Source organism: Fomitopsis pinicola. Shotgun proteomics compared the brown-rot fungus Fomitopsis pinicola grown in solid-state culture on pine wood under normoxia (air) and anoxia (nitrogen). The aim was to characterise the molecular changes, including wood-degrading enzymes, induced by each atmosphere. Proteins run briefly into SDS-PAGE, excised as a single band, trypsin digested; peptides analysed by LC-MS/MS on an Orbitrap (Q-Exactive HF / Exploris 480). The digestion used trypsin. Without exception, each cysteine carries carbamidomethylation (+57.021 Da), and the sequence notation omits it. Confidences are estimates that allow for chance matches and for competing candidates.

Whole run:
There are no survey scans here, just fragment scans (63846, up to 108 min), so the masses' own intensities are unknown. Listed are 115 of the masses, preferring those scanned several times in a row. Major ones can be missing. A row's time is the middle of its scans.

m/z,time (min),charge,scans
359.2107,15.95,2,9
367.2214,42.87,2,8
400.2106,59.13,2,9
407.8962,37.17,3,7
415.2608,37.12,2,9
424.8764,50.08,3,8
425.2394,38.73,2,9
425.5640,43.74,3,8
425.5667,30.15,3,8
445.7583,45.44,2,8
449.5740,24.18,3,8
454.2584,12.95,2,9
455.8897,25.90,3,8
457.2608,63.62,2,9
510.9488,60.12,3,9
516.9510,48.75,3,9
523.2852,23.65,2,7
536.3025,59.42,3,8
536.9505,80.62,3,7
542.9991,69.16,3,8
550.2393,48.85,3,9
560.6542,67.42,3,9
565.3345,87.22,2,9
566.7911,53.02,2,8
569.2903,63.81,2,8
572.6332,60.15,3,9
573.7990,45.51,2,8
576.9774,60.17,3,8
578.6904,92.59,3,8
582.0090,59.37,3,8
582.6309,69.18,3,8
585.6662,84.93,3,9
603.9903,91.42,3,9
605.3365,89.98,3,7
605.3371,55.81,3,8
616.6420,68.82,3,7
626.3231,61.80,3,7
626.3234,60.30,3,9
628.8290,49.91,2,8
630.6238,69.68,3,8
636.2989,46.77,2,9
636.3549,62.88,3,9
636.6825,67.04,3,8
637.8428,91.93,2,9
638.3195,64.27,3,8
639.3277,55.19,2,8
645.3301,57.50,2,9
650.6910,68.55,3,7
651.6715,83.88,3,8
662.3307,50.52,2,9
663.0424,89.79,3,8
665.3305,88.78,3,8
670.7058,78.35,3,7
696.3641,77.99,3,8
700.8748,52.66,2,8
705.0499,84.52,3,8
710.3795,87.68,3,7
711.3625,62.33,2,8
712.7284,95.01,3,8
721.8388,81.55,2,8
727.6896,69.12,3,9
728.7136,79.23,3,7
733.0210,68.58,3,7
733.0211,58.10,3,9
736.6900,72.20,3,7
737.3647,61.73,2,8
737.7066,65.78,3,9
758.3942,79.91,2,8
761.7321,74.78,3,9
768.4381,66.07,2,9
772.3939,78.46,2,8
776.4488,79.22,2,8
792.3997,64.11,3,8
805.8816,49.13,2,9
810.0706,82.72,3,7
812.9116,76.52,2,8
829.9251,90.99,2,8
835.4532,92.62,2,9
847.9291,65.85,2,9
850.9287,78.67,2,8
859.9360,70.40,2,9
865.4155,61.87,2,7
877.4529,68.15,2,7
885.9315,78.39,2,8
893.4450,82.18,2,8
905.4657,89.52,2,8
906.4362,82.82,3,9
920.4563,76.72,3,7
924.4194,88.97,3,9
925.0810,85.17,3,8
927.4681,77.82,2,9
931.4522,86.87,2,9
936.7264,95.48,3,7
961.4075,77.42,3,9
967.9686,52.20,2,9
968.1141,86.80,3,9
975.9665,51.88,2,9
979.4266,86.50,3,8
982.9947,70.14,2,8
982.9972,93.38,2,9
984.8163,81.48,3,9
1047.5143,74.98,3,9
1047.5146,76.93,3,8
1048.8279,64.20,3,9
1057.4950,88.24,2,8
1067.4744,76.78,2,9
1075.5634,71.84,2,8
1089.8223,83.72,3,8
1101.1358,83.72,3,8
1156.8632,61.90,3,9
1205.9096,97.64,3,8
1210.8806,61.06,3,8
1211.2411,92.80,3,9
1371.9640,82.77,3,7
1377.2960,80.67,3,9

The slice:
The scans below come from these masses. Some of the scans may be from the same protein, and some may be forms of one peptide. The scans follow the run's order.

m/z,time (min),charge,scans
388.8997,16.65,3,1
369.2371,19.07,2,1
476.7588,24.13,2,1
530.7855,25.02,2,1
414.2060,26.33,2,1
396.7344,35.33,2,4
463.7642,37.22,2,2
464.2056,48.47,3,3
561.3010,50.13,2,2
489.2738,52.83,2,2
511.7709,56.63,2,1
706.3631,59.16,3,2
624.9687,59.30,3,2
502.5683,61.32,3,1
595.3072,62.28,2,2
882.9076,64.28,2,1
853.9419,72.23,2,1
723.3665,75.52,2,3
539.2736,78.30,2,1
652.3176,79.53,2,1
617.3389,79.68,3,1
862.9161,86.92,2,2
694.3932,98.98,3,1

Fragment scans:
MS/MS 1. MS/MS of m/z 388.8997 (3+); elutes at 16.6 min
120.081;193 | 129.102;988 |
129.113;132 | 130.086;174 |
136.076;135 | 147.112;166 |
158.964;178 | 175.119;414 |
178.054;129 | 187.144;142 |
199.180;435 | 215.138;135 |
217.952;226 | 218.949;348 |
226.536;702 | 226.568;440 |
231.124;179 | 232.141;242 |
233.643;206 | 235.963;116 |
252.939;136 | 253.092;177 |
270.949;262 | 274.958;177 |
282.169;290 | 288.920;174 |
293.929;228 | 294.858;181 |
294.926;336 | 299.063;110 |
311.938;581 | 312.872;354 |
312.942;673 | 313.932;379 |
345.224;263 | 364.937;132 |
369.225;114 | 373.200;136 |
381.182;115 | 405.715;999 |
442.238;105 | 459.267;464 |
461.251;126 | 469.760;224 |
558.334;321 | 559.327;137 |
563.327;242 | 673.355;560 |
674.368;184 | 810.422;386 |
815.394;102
Putative IDs:
1. LIKHDVNLGR: 99%
From: MPN domain-containing protein (FOMPIDRAFT_1051464, S8DZL4, Fomitopsis schrenkii)
Peak labels:
405.715  y7(2+)
459.267  y4
199.180  a2
175.119  y1
810.422  y7
558.334  y5
345.224  y3
232.141  y2
469.760  y8(2+)
129.113  R immonium
461.251  y8-NH3(2+)
442.238  y4-NH3

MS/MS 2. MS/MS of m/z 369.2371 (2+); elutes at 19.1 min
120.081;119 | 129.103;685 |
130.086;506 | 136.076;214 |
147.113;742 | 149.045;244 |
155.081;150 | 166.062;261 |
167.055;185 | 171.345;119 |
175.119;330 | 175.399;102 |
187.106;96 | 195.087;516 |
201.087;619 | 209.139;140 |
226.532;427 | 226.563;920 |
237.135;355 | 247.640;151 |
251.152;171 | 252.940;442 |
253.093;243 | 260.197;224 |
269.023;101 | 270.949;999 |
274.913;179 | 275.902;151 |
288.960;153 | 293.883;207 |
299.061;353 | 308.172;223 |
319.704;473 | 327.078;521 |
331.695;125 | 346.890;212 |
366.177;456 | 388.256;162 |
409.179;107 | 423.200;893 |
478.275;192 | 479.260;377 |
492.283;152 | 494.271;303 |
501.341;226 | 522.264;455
Putative IDs:
1. VHLGALK: 95%
From: MPN domain-containing protein (FOMPIDRAFT_1051464, S8DZL4, Fomitopsis schrenkii)
Peak labels:
147.113  y1
129.103  y1-H2O
130.086  y1-NH3
319.704  y6(2+)
237.135  b2
501.341  y5
260.197  y2
308.172  int. HLG
478.275  b5
388.256  y4
209.139  a2

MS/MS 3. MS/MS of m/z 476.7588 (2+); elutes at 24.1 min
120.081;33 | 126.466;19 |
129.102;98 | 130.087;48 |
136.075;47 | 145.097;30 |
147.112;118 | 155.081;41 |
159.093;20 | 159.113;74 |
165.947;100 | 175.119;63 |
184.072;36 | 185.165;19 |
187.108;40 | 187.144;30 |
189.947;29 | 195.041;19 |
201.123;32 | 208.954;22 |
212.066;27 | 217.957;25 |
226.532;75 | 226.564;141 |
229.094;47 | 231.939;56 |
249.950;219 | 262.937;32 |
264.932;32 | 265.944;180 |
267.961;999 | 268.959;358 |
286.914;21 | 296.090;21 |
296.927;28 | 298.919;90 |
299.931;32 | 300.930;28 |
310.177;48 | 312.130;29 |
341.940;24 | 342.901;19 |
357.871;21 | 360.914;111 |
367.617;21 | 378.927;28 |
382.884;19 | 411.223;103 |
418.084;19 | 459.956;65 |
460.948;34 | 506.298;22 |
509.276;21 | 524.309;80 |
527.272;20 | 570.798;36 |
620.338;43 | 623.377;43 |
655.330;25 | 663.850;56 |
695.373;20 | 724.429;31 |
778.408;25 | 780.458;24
Putative IDs:
1. NNTVLTYK: 90%
From: MPN domain-containing protein (FOMPIDRAFT_1051464, S8DZL4, Fomitopsis schrenkii)
Peak labels:
147.112  y1
411.223  y3
129.102  y1-H2O
524.309  y4
310.177  y2
130.087  y1-NH3
136.075  Y immonium
229.094  b2
623.377  y5
724.429  y6
312.130  b3-H2O
212.066  b2-NH3
506.298  y4-H2O

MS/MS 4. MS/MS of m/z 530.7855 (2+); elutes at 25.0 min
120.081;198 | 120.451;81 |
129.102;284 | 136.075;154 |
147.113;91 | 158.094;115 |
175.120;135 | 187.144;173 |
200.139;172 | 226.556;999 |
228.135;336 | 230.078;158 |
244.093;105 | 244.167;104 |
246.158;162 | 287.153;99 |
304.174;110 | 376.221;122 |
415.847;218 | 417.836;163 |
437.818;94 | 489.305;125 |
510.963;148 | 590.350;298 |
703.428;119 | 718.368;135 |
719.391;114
Putative IDs:
1. GGDQLTLTQK: 99%
From: Ubiquitin thioesterase OTU (FOMPIDRAFT_1154771, S8ET30, Fomitopsis schrenkii)
Peak labels:
590.350  y5
129.102  y1-H2O
230.078  b3
489.305  y4
376.221  y3
703.428  y6
147.113  y1

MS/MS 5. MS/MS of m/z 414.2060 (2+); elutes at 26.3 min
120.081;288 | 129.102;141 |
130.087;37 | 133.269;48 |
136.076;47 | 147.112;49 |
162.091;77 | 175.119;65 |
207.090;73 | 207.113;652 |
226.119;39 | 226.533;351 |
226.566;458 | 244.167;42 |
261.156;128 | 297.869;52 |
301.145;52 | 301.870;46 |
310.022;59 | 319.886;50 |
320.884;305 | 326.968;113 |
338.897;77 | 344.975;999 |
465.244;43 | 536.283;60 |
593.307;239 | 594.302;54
Putative IDs:
1. SFGAGFNK: 99%
From: GH16 domain-containing protein (FOMPIDRAFT_1028995, S8EDE1, Fomitopsis schrenkii)
Peak labels:
207.113  a2
120.081  F immonium
593.307  y6
129.102  y1-H2O
261.156  y2
536.283  y5
147.112  y1
465.244  y4
130.087  y1-NH3

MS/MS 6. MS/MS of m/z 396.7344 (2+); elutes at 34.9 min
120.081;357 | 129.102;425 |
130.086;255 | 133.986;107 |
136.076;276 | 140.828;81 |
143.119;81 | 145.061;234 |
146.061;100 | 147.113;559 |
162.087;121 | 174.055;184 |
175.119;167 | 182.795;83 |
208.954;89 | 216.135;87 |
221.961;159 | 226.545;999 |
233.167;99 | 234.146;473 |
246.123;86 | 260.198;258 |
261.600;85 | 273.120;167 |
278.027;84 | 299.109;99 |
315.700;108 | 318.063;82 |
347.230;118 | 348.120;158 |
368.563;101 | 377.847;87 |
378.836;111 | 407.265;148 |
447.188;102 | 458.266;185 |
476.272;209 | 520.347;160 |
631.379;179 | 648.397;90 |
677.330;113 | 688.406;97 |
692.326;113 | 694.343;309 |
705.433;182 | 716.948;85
Putative IDs:
1. SGQLFLK: 99%
From: MPN domain-containing protein (FOMPIDRAFT_1051464, S8DZL4, Fomitopsis schrenkii)
Peak labels:
147.113  y1
129.102  y1-H2O
120.081  F immonium
260.198  y2
130.086  y1-NH3
145.061  b2
705.433  y6
631.379  y5-NH3
273.120  b3
520.347  y4
407.265  y3
688.406  y6-NH3

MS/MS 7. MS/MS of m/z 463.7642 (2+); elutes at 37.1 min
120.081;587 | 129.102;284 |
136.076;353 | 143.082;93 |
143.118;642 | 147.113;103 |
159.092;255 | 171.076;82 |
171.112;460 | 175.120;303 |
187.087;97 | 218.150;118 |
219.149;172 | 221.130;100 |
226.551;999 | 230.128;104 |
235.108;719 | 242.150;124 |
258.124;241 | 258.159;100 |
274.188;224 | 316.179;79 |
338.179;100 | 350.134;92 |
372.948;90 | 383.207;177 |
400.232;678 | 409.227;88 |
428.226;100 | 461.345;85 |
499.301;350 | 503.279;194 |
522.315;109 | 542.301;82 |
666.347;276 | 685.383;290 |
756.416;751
Putative IDs:
1. AVAWVPQR: 99%
From: MPN domain-containing protein (FOMPIDRAFT_1051464, S8DZL4, Fomitopsis schrenkii)
Peak labels:
756.416  y6
400.232  y3
143.118  a2
171.112  b2
499.301  y4
175.120  y1
685.383  y5
159.092  W immonium
258.124  int. AW
383.207  y3-NH3
242.150  b3
230.128  int. AW-CO
428.226  b4

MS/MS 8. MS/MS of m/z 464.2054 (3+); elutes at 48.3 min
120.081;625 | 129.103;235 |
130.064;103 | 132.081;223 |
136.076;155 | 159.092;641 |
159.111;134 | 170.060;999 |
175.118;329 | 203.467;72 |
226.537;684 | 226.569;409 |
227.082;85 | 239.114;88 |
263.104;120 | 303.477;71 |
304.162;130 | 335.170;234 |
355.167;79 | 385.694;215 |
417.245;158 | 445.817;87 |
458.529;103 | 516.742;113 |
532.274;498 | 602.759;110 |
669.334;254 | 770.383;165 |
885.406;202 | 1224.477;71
Putative IDs:
1. WGDFDTHDIER: 99%
From: MPN domain-containing protein (FOMPIDRAFT_1051464, S8DZL4, Fomitopsis schrenkii)
Peak labels:
159.092  W immonium
120.081  F immonium
532.274  y4
175.118  y1
669.334  y5
335.170  y5(2+)
385.694  y6(2+)
885.406  y7
770.383  y6
417.245  y3
304.162  y2
263.104  int. DF
516.742  y8(2+)
602.759  y10(2+)
458.529  parent-NH3(3+)
239.114  int. TH

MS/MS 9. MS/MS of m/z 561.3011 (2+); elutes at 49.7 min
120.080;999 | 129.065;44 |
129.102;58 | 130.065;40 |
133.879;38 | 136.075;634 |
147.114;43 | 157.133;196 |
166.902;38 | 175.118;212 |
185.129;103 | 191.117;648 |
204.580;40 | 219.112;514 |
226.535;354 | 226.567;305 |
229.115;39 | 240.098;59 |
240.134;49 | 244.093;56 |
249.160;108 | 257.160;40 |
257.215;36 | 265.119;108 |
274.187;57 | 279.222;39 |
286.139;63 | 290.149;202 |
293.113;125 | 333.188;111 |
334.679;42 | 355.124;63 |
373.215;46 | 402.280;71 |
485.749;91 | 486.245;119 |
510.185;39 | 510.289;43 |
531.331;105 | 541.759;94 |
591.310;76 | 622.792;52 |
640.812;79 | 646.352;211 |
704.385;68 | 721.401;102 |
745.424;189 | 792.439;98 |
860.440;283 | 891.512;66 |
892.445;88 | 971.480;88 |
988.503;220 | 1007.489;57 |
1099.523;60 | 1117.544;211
Putative IDs: no reliable match
Part of the spectrum fits: AFALYEQDVDEKVR, 3+, precursor 561.62. Ions: y1 175.118, b2 219.112, y2 274.187, b3 290.149, y3 402.280, y5 646.352, y6 745.424, y8 988.503, y9 1117.544

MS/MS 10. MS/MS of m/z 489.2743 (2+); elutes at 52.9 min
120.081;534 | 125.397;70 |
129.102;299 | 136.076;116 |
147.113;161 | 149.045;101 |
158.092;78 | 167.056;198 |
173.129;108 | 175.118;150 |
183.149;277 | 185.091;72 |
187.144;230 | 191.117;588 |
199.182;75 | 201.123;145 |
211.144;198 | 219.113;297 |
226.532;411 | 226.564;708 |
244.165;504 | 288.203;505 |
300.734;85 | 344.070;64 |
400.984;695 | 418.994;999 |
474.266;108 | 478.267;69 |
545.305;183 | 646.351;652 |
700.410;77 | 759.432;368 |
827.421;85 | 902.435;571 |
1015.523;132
Putative IDs:
1. AFITAADLR: 99%
From: MPN domain-containing protein (FOMPIDRAFT_1051464, S8DZL4, Fomitopsis schrenkii)
Peak labels:
646.351  y6
191.117  a2
120.081  F immonium
288.203  y2
759.432  y7
219.113  b2
545.305  y5
175.118  y1
474.266  y4
158.092  y1-NH3

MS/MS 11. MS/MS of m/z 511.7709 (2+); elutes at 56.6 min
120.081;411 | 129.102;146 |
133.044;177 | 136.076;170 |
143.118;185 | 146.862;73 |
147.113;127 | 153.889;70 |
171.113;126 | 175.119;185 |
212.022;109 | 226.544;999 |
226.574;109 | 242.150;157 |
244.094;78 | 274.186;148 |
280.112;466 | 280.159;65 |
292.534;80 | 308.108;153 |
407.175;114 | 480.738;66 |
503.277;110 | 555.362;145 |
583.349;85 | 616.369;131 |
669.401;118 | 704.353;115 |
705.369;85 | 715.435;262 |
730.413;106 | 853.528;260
Putative IDs:
1. CFVLNELK: 98%
From: MPN domain-containing protein (FOMPIDRAFT_1051464, S8DZL4, Fomitopsis schrenkii)
Peak labels:
280.112  a2
120.081  F immonium
715.435  y6
133.044  a1
308.108  b2
129.102  y1-H2O
616.369  y5
147.113  y1
407.175  b3
503.277  y4
Probable second peptide in the scan: AVAINPLLGR, 2+, precursor 512.32. Ions: b2 171.113, y1 175.119, b3 242.150, y5 555.362, y6 669.401, y8 853.528

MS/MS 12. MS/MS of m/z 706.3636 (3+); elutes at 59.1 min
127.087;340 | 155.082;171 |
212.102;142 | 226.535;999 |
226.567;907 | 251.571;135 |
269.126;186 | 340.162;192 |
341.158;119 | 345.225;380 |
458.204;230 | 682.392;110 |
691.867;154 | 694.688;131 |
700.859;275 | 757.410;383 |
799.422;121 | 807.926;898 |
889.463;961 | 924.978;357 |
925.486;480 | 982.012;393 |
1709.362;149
Putative IDs:
1. GPNPHTIQQTQDALRDGLR: 90%
From: T-complex protein 1 subunit zeta (DAEQUDRAFT_751814, A0A165NMP3, Daedalea quercina)
Peak labels:
807.926  y14(2+)
925.486  y16(2+) iso1
982.012  y17(2+)
757.410  y13(2+)
345.225  y3
924.978  y16(2+)
127.087  a2
700.859  y12(2+)
269.126  b3
155.082  b2
691.867  y12-H2O(2+)
212.102  int. PN
799.422  y14-NH3(2+)

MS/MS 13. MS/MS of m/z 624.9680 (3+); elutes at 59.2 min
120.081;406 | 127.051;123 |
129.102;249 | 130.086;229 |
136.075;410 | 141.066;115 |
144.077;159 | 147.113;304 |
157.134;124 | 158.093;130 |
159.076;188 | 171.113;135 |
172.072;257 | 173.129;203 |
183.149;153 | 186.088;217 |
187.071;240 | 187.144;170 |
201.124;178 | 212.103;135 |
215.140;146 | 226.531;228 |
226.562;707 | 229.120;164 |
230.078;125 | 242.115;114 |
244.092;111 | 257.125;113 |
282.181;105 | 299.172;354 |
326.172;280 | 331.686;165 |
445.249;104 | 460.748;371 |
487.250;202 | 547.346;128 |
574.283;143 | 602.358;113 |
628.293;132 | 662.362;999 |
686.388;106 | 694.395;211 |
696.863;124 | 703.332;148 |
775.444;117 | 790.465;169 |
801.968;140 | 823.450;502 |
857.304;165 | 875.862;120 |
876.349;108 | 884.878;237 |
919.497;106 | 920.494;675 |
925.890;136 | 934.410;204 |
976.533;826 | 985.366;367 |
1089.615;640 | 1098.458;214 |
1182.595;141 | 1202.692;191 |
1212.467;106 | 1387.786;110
Putative IDs:
1. AGMSHEEDQLIPNLYR: 90%
From: MPN domain-containing protein (FOMPIDRAFT_1051464, S8DZL4, Fomitopsis schrenkii)
Peak labels:
662.362  y5
136.075  Y immonium
985.366  b9
1098.458  b10
857.304  b8
331.686  y5(2+)
158.093  y1-NH3
775.444  y6
Probable second peptide in the scan: NGTTLNAIIGEDKTLSVK, 3+, precursor 625.35. Ions: y1 147.113, b2 172.072, b5 487.250, y5 547.346, y7 790.465, y9 976.533, y10 1089.615, y11 1202.692, y13 1387.786

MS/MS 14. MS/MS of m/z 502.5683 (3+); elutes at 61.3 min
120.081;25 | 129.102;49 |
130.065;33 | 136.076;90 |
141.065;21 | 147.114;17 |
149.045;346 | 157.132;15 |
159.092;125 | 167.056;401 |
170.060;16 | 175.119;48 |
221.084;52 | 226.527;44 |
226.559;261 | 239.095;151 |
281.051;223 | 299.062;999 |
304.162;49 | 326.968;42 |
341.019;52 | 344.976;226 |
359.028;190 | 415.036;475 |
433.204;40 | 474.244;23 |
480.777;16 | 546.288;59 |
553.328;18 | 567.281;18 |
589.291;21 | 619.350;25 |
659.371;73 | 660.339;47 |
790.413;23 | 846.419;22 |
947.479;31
Putative IDs:
1. ADWWTSVAHYNR: 90%
From: MPN domain-containing protein (FOMPIDRAFT_1051464, S8DZL4, Fomitopsis schrenkii)
Peak labels:
159.092  W immonium
136.076  Y immonium
175.119  y1
660.339  y5
947.479  y8
474.244  y8(2+)
846.419  y7
589.291  y4
567.281  y9(2+)

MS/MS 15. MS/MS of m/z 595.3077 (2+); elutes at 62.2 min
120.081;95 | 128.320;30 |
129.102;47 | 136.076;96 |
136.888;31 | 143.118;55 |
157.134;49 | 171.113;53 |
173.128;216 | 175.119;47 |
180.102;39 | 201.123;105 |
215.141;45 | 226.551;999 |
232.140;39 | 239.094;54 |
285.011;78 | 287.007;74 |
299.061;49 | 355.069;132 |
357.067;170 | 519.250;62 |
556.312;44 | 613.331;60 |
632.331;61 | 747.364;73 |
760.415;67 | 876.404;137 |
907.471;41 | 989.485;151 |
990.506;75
Putative IDs:
1. SIIEDLASEGR: 99%
From: Palmitoyltransferase (FOMPIDRAFT_91156, S8DUF3, Fomitopsis schrenkii)
Peak labels:
173.128  a2
989.485  y9
876.404  y8
201.123  b2
747.364  y7
519.250  y5
632.331  y6
175.119  y1
232.140  y2

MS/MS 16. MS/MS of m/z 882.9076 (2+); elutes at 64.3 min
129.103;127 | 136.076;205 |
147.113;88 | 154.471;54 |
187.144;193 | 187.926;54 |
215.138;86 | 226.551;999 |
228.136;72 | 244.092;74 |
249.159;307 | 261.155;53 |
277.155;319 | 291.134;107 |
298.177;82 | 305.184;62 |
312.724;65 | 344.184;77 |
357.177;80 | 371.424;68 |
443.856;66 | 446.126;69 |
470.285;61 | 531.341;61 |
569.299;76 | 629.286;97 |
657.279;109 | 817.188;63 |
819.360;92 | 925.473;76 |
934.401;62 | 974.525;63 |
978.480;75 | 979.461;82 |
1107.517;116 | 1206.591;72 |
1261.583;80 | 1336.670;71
Putative IDs: not identified

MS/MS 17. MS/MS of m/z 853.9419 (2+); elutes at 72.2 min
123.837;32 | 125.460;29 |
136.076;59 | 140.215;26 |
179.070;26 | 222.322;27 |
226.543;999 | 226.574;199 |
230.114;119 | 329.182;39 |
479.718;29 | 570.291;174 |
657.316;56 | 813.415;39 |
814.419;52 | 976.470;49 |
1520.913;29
Putative IDs:
1. TQVAAFLYGVSPPDNK: 90%
From: MPN domain-containing protein (FOMPIDRAFT_1051464, S8DZL4, Fomitopsis schrenkii)
Peak labels:
570.291  y5
230.114  b2
136.076  Y immonium
657.316  y6
976.470  y9
329.182  b3
813.415  y8

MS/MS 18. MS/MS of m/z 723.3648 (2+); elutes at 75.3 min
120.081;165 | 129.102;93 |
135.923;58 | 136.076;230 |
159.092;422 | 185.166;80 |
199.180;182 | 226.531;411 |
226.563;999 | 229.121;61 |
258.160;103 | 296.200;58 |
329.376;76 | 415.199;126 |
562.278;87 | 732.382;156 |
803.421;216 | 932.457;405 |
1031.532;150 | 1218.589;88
Putative IDs:
1. LDWVEAGLQVCR: 99%
From: MPN domain-containing protein (FOMPIDRAFT_1051464, S8DZL4, Fomitopsis schrenkii)
Peak labels:
159.092  W immonium
932.457  y8
803.421  y7
732.382  y6
1031.532  y9
415.199  b3
562.278  y4
229.121  b2

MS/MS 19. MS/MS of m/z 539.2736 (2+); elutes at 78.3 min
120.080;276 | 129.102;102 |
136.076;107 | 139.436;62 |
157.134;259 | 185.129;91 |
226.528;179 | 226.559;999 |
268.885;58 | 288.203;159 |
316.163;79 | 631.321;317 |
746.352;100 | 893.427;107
Putative IDs:
1. ALFDPMDLR: 99%
From: Nuclear pore complex protein NUP96 C-terminal domain-containing protein (FOMPIDRAFT_1118865, S8EC92, Fomitopsis schrenkii)
Peak labels:
631.321  y5
120.080  F immonium
157.134  a2
288.203  y2
893.427  y7
746.352  y6
185.129  b2
316.163  y5(2+)

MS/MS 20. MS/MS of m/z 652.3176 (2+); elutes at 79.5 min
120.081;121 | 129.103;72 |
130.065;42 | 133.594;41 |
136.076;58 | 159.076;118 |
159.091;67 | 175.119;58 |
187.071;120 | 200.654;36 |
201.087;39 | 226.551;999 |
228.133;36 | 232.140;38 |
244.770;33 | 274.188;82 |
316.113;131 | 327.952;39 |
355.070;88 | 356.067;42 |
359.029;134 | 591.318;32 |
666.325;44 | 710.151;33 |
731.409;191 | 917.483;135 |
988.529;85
Putative IDs:
1. DAEAWSDAILGR: 99%
From: Ubiquitin thioesterase OTU (FOMPIDRAFT_1154771, S8ET30, Fomitopsis schrenkii)
Peak labels:
731.409  y7
917.483  y8
316.113  b3
187.071  b2
159.076  a2
988.529  y9
159.091  W immonium
175.119  y1
232.140  y2

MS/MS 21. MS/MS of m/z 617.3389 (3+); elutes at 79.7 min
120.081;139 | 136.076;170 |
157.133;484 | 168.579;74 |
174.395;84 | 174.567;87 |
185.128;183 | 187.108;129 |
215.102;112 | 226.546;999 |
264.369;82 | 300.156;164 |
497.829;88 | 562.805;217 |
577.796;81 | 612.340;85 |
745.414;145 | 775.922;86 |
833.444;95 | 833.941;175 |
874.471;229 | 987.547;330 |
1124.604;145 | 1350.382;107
Putative IDs:
1. ALDVLDVHLESGEILAR: 90%
From: Sec39 domain-containing protein (FOMPIDRAFT_1058329, S8G0W0, Fomitopsis schrenkii)
Peak labels:
157.133  a2
987.547  y9
874.471  y8
562.805  y10(2+)
185.128  b2
833.941  y15(2+) iso1
300.156  b3
1124.604  y10
745.414  y7
187.108  int. DV-CO
215.102  int. DV
833.444  y15(2+)
775.922  y14(2+)
612.340  y11(2+)

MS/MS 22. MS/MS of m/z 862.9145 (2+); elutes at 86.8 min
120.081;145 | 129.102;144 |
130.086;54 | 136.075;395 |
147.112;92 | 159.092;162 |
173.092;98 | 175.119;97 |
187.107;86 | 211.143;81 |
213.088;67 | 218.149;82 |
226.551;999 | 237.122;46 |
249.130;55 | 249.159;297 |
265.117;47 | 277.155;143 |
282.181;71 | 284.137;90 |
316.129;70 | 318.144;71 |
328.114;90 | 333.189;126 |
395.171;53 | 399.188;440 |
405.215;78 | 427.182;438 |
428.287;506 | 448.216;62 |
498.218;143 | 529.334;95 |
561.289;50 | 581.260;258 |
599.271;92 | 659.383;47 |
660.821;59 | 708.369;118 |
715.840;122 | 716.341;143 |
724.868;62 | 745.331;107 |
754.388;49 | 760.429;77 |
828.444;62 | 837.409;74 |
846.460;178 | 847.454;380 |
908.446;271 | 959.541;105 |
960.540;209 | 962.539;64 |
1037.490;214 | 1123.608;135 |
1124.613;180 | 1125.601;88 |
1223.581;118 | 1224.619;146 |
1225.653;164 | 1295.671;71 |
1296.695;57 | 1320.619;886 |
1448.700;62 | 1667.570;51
Putative IDs:
1. YLQPWEAEFLDSAR: 99%
From: MPN domain-containing protein (FOMPIDRAFT_1051464, S8DZL4, Fomitopsis schrenkii)
Peak labels:
1320.619  y11
136.075  Y immonium
249.159  a2
908.446  y8
1037.490  y9
159.092  W immonium
120.081  F immonium
277.155  b2
716.341  y12-NH3(2+)
333.189  y3
715.840  y12-H2O(2+)
708.369  y6
1223.581  y10
175.119  y1
405.215  b3
837.409  y7
448.216  y4
1448.700  y12
660.821  y11(2+)

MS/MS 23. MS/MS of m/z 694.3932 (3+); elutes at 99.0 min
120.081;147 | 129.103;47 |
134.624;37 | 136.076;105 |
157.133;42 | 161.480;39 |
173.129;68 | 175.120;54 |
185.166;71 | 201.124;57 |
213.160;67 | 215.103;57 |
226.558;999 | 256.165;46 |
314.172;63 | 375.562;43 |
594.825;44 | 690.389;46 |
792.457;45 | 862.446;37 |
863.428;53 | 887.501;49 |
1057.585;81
Putative IDs:
1. VDVIAALGGVEGILEHTLFK: 90%
From: MPN domain-containing protein (FOMPIDRAFT_1051464, S8DZL4, Fomitopsis schrenkii)
Peak labels:
120.081  F immonium
314.172  b3
215.103  b2
887.501  y7
129.103  y1-H2O

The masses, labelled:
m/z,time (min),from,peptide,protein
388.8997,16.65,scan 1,LIKHDVNLGR,MPN domain-containing protein (S8DZL4)
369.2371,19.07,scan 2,VHLGALK,MPN domain-containing protein (S8DZL4)
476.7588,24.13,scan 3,NNTVLTYK,MPN domain-containing protein (S8DZL4)
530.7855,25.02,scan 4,GGDQLTLTQK,Ubiquitin thioesterase OTU (S8ET30)
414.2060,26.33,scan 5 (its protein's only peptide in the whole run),SFGAGFNK,GH16 domain-containing protein (S8EDE1) (rests on one peptide)
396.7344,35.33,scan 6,SGQLFLK,MPN domain-containing protein (S8DZL4)
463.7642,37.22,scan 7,AVAWVPQR,MPN domain-containing protein (S8DZL4)
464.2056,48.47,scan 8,WGDFDTHDIER,MPN domain-containing protein (S8DZL4)
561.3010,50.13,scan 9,not assigned,-
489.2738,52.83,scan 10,AFITAADLR,MPN domain-containing protein (S8DZL4)
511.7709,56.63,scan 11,CFVLNELK,MPN domain-containing protein (S8DZL4)
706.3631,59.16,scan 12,GPNPHTIQQTQDALRDGLR,T-complex protein 1 subunit zeta (A0A165NMP3)
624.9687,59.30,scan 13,AGMSHEEDQLIPNLYR,MPN domain-containing protein (S8DZL4)
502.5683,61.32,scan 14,ADWWTSVAHYNR,MPN domain-containing protein (S8DZL4)
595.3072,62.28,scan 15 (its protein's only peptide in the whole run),SIIEDLASEGR,Palmitoyltransferase (S8DUF3) (rests on one peptide)
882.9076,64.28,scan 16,not assigned,-
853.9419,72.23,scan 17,TQVAAFLYGVSPPDNK,MPN domain-containing protein (S8DZL4)
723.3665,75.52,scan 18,LDWVEAGLQVCR,MPN domain-containing protein (S8DZL4)
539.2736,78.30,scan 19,ALFDPMDLR,Nuclear pore complex protein NUP96 C-terminal domain-containing protein (S8EC92)
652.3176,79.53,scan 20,DAEAWSDAILGR,Ubiquitin thioesterase OTU (S8ET30)
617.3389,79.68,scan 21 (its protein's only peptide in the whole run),ALDVLDVHLESGEILAR,Sec39 domain-containing protein (S8G0W0) (rests on one peptide)
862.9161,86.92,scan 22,YLQPWEAEFLDSAR,MPN domain-containing protein (S8DZL4)
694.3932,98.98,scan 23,VDVIAALGGVEGILEHTLFK,MPN domain-containing protein (S8DZL4)

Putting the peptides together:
- Scans 1, 2, 3, 6, 7, 8, 10, 11, 13, 14, 17, 18, 22 and 23: 14 peptides of MPN domain-containing protein (FOMPIDRAFT_1051464, S8DZL4, Fomitopsis schrenkii). These scans cover residues 92-98, 468-475, 502-513, 762-773, 1014-1021, 1143-1152, 1357-1386, 1474-1493, 1670-1680, 1816-1822, 2117-2141 and 2148-2155 of its 2339 residues.
- Scans 4 and 20: 2 peptides of Ubiquitin thioesterase OTU (FOMPIDRAFT_1154771, S8ET30, Fomitopsis schrenkii). These scans cover residues 68-77 and 171-182 of its 334 residues.